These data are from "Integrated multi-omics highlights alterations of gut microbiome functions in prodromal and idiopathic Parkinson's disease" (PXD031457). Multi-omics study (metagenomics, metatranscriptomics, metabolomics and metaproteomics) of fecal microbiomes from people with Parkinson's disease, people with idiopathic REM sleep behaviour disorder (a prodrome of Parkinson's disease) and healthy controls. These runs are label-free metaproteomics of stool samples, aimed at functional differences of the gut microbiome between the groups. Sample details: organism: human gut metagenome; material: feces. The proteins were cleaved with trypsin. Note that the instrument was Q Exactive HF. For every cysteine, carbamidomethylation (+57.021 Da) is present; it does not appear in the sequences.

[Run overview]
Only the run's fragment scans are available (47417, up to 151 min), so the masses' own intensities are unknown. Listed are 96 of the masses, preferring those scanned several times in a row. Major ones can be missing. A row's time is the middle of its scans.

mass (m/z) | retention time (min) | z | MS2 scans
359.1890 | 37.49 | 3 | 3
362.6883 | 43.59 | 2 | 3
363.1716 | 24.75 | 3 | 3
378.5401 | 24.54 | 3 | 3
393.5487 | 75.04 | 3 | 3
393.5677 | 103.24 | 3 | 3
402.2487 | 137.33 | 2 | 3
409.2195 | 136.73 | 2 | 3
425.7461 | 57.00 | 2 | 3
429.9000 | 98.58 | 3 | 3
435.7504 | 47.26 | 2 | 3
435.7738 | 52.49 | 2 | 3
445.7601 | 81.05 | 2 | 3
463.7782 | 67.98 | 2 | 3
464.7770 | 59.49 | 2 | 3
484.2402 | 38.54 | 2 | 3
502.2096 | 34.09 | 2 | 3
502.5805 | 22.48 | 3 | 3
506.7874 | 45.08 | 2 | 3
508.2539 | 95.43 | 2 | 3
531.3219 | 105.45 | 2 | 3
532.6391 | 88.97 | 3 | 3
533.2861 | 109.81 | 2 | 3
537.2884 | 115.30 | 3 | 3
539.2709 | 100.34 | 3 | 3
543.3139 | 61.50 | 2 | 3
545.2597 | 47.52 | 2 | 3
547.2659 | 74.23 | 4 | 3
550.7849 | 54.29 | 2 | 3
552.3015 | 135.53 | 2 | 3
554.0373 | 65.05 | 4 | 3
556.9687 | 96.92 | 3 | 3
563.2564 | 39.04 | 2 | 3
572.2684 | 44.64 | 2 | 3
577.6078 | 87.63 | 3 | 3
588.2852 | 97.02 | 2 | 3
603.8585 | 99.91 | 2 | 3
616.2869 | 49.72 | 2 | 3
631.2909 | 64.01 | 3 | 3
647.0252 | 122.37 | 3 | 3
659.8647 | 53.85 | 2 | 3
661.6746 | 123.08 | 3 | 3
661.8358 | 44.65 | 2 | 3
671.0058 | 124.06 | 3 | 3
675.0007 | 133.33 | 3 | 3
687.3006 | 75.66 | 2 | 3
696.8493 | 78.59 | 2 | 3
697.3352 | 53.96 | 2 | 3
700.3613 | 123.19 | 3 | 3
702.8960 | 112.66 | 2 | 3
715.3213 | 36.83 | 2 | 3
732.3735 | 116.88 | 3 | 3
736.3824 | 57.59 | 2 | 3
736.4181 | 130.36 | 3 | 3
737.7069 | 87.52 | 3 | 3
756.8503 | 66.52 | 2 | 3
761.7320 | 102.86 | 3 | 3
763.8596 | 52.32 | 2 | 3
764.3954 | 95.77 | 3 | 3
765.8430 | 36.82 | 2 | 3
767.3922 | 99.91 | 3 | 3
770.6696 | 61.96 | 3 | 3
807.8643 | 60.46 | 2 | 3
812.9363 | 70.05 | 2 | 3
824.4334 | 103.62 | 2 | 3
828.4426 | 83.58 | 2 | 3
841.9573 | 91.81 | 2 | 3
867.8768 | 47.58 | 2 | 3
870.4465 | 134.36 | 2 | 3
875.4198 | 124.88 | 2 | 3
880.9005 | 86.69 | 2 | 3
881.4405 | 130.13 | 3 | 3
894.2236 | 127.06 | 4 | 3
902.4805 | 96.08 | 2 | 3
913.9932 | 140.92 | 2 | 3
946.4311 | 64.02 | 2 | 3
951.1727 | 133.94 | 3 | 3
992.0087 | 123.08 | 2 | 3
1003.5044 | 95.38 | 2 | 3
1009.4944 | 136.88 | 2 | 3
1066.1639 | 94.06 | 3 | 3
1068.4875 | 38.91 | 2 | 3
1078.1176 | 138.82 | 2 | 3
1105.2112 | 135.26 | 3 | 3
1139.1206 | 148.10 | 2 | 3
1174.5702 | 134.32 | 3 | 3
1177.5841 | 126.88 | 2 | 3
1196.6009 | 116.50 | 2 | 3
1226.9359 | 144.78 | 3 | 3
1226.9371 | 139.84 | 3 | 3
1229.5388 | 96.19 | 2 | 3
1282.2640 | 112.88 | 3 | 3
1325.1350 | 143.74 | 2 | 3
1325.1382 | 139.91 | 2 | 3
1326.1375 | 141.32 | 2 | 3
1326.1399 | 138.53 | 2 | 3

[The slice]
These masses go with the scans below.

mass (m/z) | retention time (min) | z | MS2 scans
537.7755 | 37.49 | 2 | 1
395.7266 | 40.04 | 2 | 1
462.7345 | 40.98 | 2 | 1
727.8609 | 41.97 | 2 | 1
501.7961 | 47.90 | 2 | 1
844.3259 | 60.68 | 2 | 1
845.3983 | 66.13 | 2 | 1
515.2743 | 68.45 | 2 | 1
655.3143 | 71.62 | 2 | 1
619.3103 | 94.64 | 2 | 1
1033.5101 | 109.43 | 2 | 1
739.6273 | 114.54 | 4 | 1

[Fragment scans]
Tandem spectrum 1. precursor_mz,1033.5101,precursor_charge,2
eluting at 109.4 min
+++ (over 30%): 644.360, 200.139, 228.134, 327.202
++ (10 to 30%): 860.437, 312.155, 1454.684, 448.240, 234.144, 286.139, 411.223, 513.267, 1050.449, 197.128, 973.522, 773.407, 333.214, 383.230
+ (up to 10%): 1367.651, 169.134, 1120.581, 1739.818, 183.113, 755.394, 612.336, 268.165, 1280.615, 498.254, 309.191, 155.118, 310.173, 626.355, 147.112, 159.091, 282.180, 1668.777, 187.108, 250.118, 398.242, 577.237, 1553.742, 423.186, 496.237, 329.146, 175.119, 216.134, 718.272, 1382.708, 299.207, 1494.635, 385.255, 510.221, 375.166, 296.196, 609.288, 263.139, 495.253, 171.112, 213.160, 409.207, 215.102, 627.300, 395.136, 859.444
Putative peptide: NLVADVSSCFLSEPVDVSK (99%)
Peak assignments: 147.112 -> y(1)+ | 169.134 -> internal PV-CO | 171.112 -> internal VA | 187.108 -> internal VS | 197.128 -> internal PV | 200.139 -> a(2)+ | 213.160 -> internal LV | 215.102 -> internal DV | 216.134 -> y(2)-H2O+ | 228.134 -> b(2)+ | 234.144 -> y(2)+ | 286.139 -> internal VAD | 299.207 -> a(3)+ | 309.191 -> b(3)-H2O+ | 310.173 -> b(3)-NH3+ | 312.155 -> internal PVD | 327.202 -> b(3)+ | 333.214 -> y(3)+ | 395.136 -> internal SCF | 398.242 -> b(4)+ | 411.223 -> internal PVDV | 448.240 -> y(4)+ | 495.253 -> b(5)-H2O+ | 496.237 -> b(5)-NH3+ | 498.254 -> internal PVDVS | 513.267 -> b(5)+ | 612.336 -> b(6)+ | 626.355 -> y(6)-H2O+ | 644.360 -> y(6)+ | 755.394 -> y(7)-H2O+ | 773.407 -> y(7)+ | 860.437 -> y(8)+ | 973.522 -> y(9)+ | 1120.581 -> y(10)+ | 1280.615 -> y(11)+ | 1367.651 -> y(12)+ | 1454.684 -> y(13)+ | 1553.742 -> y(14)+ | 1668.777 -> y(15)+ | 1739.818 -> y(16)+

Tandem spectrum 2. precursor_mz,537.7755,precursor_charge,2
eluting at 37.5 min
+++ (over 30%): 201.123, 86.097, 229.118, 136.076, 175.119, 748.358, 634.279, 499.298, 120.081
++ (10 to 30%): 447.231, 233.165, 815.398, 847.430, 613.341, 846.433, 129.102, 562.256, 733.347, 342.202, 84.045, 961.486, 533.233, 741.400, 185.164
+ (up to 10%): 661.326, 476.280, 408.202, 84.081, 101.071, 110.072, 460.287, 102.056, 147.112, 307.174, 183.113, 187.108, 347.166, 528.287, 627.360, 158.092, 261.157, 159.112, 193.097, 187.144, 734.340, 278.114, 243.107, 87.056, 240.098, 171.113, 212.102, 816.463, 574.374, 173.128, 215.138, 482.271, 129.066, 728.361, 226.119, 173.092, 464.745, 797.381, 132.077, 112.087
Putative peptide: VELVTGEGDR (99%)
Peak assignments: 84.045 -> imm. E-H2O | 86.097 -> imm. L/I | 102.056 -> imm. E | 112.087 -> imm. R-NH3 | 158.092 -> y(1)-NH3+ | 175.119 -> y(1)+ | 201.123 -> a(2)+ | 229.118 -> b(2)+ | 342.202 -> b(3)+ | 347.166 -> y(3)+ | 533.233 -> y(5)+ | 634.279 -> y(6)+ | 733.347 -> y(7)+ | 846.433 -> y(8)+
Looks chimeric with: IGYNQPAGVR, 2+, precursor 537.79. Ions: 171.113 -> b(2)+ | 499.298 -> y(5)+ | 627.360 -> y(6)+ | 741.400 -> y(7)+ | 961.486 -> y(9)+

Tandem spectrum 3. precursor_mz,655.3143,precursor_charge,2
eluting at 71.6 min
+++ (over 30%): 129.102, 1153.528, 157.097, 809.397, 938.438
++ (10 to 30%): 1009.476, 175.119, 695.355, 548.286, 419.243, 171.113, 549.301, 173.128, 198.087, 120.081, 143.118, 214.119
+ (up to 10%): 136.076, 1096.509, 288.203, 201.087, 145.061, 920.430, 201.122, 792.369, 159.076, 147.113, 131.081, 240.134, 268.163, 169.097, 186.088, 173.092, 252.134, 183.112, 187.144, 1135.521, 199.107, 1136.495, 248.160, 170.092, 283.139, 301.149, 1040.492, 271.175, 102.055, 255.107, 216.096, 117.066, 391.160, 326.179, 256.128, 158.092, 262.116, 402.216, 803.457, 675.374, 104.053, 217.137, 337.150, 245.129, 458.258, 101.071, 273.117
Putative peptide: GVGSAENFEMLR (99%)
Peak assignments: 102.055 -> imm. E | 104.053 -> imm. M | 117.066 -> internal GS-CO | 120.081 -> imm. F | 129.102 -> a(2)+ | 131.081 -> internal SA-CO | 145.061 -> internal GS | 157.097 -> b(2)+ | 158.092 -> y(1)-NH3+ | 159.076 -> internal SA | 173.092 -> internal AE-CO | 175.119 -> y(1)+ | 198.087 -> internal GSA-H2O | 201.087 -> internal AE | 214.119 -> b(3)+ | 216.096 -> internal GSA | 262.116 -> internal NF | 271.175 -> y(2)-NH3+ | 283.139 -> b(4)-H2O+ | 288.203 -> y(2)+ | 301.149 -> b(4)+ | 391.160 -> internal ENF | 402.216 -> y(3)-NH3+ | 419.243 -> y(3)+ | 548.286 -> y(4)+ | 695.355 -> y(5)+ | 792.369 -> y(6)-NH3+ | 809.397 -> y(6)+ | 920.430 -> y(7)-H2O+ | 938.438 -> y(7)+ | 1009.476 -> y(8)+ | 1096.509 -> y(9)+ | 1136.495 -> y(10)-NH3+ | 1153.528 -> y(10)+

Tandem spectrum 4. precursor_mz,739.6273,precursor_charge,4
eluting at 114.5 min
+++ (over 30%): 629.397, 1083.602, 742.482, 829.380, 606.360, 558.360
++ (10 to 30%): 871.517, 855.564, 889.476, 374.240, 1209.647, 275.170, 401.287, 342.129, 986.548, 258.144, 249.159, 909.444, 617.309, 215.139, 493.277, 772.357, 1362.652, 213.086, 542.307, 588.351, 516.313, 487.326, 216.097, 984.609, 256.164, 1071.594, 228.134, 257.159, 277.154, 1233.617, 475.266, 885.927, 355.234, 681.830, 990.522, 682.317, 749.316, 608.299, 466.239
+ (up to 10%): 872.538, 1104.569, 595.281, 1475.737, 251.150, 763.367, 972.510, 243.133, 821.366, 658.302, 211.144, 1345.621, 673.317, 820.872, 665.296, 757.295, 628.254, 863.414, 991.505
Putative peptide: NTLHESVQPHGDLDNLTPDEIIDIIR as its M+1 isotope (99%)
Peak assignments: 213.086 -> internal PD | 215.139 -> internal TL | 216.097 -> b(2)+ | 228.134 -> internal VQ | 243.133 -> internal EI | 251.150 -> internal LH | 342.129 -> internal PDE | 401.287 -> y(3)+ | 466.239 -> b(4)+ | 516.313 -> y(4)+ | 542.307 -> y(9)++ | 595.281 -> b(5)+ | 629.397 -> y(5)+ | 658.302 -> b(12)++ | 682.317 -> b(6)+ | 742.482 -> y(6)+ | 763.367 -> b(7)-H2O+ | 772.357 -> b(14)++ | 820.872 -> b(15)-NH3++ | 821.366 -> b(15)-NH3++ iso1 | 829.380 -> b(15)++ | 871.517 -> y(7)+ | 885.927 -> b(16)++ | 909.444 -> b(8)+ | 986.548 -> y(8)+ | 1083.602 -> y(9)+

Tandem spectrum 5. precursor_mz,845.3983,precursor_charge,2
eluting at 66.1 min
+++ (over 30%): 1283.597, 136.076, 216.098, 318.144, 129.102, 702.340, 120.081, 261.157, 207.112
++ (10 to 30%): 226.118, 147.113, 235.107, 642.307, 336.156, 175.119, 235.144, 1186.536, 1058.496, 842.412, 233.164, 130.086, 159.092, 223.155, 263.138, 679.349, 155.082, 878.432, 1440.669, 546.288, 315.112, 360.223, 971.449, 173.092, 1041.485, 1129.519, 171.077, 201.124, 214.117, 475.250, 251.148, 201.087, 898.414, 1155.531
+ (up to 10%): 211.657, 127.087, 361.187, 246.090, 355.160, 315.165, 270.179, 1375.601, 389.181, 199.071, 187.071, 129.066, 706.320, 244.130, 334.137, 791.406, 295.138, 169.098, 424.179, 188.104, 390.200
Putative peptide: TNVGYNYSTSGWVNK (99%)
Peak assignments: 129.102 -> y(1)-H2O+ | 130.086 -> y(1)-NH3+ | 136.076 -> imm. Y | 147.113 -> y(1)+ | 159.092 -> imm. W | 188.104 -> a(2)+ | 199.071 -> b(2)-NH3+ | 216.098 -> b(2)+ | 244.130 -> y(2)-NH3+ | 261.157 -> y(2)+ | 315.165 -> b(3)+ | 355.160 -> b(4)-NH3+ | 360.223 -> y(3)+ | 791.406 -> y(7)+ | 878.432 -> y(8)+ | 1041.485 -> y(9)+ | 1155.531 -> y(10)+ | 1375.601 -> y(12)+

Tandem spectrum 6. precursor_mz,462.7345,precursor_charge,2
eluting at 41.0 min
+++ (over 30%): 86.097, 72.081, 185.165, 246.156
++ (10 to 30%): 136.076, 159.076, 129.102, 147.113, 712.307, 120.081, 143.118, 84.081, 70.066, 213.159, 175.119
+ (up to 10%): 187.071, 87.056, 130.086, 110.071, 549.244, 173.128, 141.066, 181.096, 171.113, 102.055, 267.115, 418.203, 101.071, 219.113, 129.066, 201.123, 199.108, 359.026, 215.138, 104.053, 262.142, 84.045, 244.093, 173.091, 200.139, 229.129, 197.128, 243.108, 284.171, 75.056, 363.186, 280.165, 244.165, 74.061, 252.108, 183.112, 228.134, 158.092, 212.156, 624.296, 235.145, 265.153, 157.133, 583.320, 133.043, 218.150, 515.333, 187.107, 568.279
Putative peptide: LVYMGDAR (98%)
Peak assignments: 72.081 -> imm. V | 86.097 -> imm. L/I | 104.053 -> imm. M | 136.076 -> imm. Y | 158.092 -> y(1)-NH3+ | 159.076 -> internal DA-CO | 175.119 -> y(1)+ | 185.165 -> a(2)+ | 187.071 -> internal DA | 213.159 -> b(2)+ | 229.129 -> y(2)-NH3+ | 244.093 -> internal GDA | 246.156 -> y(2)+ | 418.203 -> y(4)+ | 549.244 -> y(5)+ | 712.307 -> y(6)+

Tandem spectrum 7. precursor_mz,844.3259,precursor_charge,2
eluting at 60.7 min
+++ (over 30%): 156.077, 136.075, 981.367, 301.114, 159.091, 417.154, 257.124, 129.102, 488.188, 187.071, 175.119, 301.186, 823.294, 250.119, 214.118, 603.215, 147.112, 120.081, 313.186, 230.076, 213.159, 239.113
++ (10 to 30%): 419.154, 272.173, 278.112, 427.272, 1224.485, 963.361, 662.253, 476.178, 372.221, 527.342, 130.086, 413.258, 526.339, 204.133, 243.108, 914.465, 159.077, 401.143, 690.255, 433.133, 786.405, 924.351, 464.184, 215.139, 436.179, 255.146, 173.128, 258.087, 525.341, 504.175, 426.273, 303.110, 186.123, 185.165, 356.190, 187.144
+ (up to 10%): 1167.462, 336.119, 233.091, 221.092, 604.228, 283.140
Putative peptide: ADNYGWGTGYDACTH (99%)
Peak assignments: 136.075 -> imm. Y | 156.077 -> y(1)+ | 159.077 -> a(2)+ | 159.091 -> imm. W | 187.071 -> b(2)+ | 221.092 -> internal YG | 230.076 -> internal DN | 239.113 -> y(2)-H2O+ | 250.119 -> internal NY-CO | 257.124 -> y(2)+ | 278.112 -> internal NY | 301.114 -> b(3)+ | 336.119 -> internal GYD | 417.154 -> y(3)+ | 436.179 -> a(4)+ | 464.184 -> b(4)+ | 488.188 -> y(4)+ | 504.175 -> b(5)-NH3+ | 603.215 -> y(5)+ | 690.255 -> b(6)-NH3+ | 823.294 -> y(7)+ | 924.351 -> y(8)+ | 963.361 -> y(9)-H2O+ | 981.367 -> y(9)+ | 1167.462 -> y(10)+ | 1224.485 -> y(11)+

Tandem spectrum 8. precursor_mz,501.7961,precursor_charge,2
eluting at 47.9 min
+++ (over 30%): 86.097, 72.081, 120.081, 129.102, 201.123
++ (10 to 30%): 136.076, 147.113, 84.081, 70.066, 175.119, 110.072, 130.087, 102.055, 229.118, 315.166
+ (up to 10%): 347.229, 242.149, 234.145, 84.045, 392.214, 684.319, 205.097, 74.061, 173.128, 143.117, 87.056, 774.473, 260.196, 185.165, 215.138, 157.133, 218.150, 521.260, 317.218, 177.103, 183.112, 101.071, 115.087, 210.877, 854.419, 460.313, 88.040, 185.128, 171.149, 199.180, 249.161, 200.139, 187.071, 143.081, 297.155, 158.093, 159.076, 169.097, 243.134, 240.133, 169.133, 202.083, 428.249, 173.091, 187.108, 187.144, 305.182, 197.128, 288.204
Putative peptide: VENSLIISK (98%)
Peak assignments: 72.081 -> imm. V | 84.045 -> imm. E-H2O | 84.081 -> imm. K-NH3 | 86.097 -> imm. L/I | 87.056 -> imm. N | 102.055 -> imm. E | 129.102 -> y(1)-H2O+ | 130.087 -> y(1)-NH3+ | 147.113 -> y(1)+ | 201.123 -> a(2)+ | 202.083 -> internal NS | 229.118 -> b(2)+ | 234.145 -> y(2)+ | 315.166 -> a(3)+ | 347.229 -> y(3)+ | 428.249 -> internal NSLI | 460.313 -> y(4)+ | 774.473 -> y(7)+

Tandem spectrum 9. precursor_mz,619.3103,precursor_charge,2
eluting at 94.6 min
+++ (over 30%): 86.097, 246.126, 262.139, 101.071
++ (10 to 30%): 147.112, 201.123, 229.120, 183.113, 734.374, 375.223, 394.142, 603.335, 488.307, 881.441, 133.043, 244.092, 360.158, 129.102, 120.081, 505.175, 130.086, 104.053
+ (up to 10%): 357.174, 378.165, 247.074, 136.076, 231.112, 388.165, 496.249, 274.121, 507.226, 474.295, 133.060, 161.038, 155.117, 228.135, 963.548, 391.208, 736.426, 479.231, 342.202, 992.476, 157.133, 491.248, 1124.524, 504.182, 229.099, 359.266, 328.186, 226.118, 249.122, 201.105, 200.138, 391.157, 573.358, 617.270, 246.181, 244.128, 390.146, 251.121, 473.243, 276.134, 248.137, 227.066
Putative peptide: LDQFMDLIDK (99%)
Peak assignments: 86.097 -> imm. L/I | 101.071 -> imm. Q | 104.053 -> imm. M | 120.081 -> imm. F | 129.102 -> y(1)-H2O+ | 130.086 -> y(1)-NH3+ | 147.112 -> y(1)+ | 201.123 -> a(2)+ | 229.120 -> b(2)+ | 244.092 -> internal DQ | 244.128 -> y(2)-H2O+ | 247.074 -> internal MD | 248.137 -> internal QF-CO | 262.139 -> y(2)+ | 276.134 -> internal QF | 342.202 -> internal DLI | 357.174 -> b(3)+ | 360.158 -> internal MDL | 375.223 -> y(3)+ | 391.157 -> internal DQF | 394.142 -> internal FMD | 473.243 -> internal MDLI | 488.307 -> y(4)+ | 496.249 -> y(8)-H2O++ | 507.226 -> internal FMDL | 603.335 -> y(5)+ | 617.270 -> b(5)-H2O+ | 734.374 -> y(6)+ | 881.441 -> y(7)+ | 992.476 -> y(8)-NH3+ | 1124.524 -> y(9)+
Looks chimeric with: CINLYVDLVK, 2+, precursor 618.84. Ions: 246.181 -> y(2)+ | 274.121 -> b(2)+ | 359.266 -> y(3)+ | 388.165 -> b(3)+ | 474.295 -> y(4)+ | 573.358 -> y(5)+ | 736.426 -> y(6)+ | 963.548 -> y(8)+

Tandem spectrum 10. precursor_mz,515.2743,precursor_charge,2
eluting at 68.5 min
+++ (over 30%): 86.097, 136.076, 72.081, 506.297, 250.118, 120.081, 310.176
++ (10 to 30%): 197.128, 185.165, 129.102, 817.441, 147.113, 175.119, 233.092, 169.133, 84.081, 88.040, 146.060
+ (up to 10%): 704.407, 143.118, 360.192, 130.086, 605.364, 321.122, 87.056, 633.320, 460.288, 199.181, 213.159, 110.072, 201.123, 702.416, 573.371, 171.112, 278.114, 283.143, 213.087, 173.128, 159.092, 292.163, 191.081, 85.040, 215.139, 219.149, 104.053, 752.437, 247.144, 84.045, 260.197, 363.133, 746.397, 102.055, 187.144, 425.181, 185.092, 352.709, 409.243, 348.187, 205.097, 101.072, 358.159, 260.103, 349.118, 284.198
Putative peptide: NYFVPVYK (99%)
Peak assignments: 72.081 -> imm. V | 84.081 -> imm. K-NH3 | 87.056 -> a(1)+ | 120.081 -> imm. F | 129.102 -> y(1)-H2O+ | 130.086 -> y(1)-NH3+ | 136.076 -> imm. Y | 147.113 -> y(1)+ | 169.133 -> internal VP-CO | 197.128 -> internal VP | 219.149 -> internal FV-CO | 247.144 -> internal FV | 250.118 -> a(2)+ | 260.103 -> b(2)-H2O+ | 278.114 -> b(2)+ | 292.163 -> y(2)-H2O+ | 310.176 -> y(2)+ | 360.192 -> internal PVY | 409.243 -> y(3)+ | 425.181 -> b(3)+ | 506.297 -> y(4)+ | 605.364 -> y(5)+ | 752.437 -> y(6)+

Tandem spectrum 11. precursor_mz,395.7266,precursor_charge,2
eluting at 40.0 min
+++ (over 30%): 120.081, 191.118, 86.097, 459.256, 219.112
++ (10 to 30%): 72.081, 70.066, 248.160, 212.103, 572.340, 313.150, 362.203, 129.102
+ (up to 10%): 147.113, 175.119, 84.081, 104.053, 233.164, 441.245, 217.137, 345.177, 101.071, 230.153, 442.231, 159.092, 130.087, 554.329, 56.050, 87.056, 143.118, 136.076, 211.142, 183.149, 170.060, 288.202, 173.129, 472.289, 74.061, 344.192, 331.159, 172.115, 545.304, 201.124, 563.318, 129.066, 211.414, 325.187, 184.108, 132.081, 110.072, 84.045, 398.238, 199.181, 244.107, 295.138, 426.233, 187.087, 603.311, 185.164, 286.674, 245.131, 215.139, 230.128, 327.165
Putative peptide: AFLPNTK (80%)
Peak assignments: 70.066 -> imm. P | 74.061 -> imm. T | 84.081 -> imm. K-NH3 | 86.097 -> imm. L/I | 87.056 -> imm. N | 120.081 -> imm. F | 129.102 -> y(1)-H2O+ | 130.087 -> y(1)-NH3+ | 147.113 -> y(1)+ | 183.149 -> internal LP-CO | 184.108 -> internal PN-CO | 191.118 -> a(2)+ | 211.142 -> internal LP | 212.103 -> internal PN | 219.112 -> b(2)+ | 230.128 -> y(4)++ | 230.153 -> y(2)-H2O+ | 248.160 -> y(2)+ | 286.674 -> y(5)++ | 295.138 -> internal PNT-H2O | 313.150 -> internal PNT | 325.187 -> internal LPN | 344.192 -> y(3)-H2O+ | 345.177 -> y(3)-NH3+ | 362.203 -> y(3)+ | 426.233 -> internal LPNT | 441.245 -> y(4)-H2O+ | 442.231 -> y(4)-NH3+ | 459.256 -> y(4)+ | 554.329 -> y(5)-H2O+ | 572.340 -> y(5)+

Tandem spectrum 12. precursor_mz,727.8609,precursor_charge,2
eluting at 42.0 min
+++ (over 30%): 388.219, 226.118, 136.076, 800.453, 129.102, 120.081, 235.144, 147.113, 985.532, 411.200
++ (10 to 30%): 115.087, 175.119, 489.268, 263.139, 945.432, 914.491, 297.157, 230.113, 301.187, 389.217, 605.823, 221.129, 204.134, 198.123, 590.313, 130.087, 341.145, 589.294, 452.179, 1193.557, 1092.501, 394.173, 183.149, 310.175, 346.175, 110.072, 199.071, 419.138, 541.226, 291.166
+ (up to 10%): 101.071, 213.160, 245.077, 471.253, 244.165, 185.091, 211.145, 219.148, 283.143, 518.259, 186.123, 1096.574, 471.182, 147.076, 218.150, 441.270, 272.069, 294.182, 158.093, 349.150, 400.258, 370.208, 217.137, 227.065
Putative peptide: EDPQANPLTTPSGK (99%)
Peak assignments: 101.071 -> imm. Q | 129.102 -> y(1)-H2O+ | 130.087 -> y(1)-NH3+ | 147.113 -> y(1)+ | 186.123 -> y(2)-H2O+ | 204.134 -> y(2)+ | 227.065 -> b(2)-H2O+ | 245.077 -> b(2)+ | 291.166 -> y(3)+ | 297.157 -> internal PQA | 341.145 -> internal DPQ | 370.208 -> y(4)-H2O+ | 388.219 -> y(4)+ | 411.200 -> internal PQAN | 452.179 -> b(4)-H2O+ | 471.253 -> y(5)-H2O+ | 489.268 -> y(5)+ | 541.226 -> b(5)+ | 590.313 -> y(6)+ | 605.823 -> y(12)++ | 800.453 -> y(8)+ | 914.491 -> y(9)+ | 985.532 -> y(10)+ | 1096.574 -> y(11)-NH3+

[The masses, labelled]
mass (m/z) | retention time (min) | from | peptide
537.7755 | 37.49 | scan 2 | VELVTGEGDR
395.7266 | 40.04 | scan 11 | AFLPNTK (uncertain)
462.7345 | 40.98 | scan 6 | LVYMGDAR
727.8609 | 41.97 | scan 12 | EDPQANPLTTPSGK
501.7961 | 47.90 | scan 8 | VENSLIISK
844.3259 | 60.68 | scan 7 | ADNYGWGTGYDACTH
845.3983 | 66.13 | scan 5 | TNVGYNYSTSGWVNK
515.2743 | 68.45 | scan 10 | NYFVPVYK
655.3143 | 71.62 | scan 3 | GVGSAENFEMLR
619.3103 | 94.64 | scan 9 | LDQFMDLIDK
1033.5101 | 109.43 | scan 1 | NLVADVSSCFLSEPVDVSK
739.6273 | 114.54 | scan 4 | NTLHESVQPHGDLDNLTPDEIIDIIR as its M+1 isotope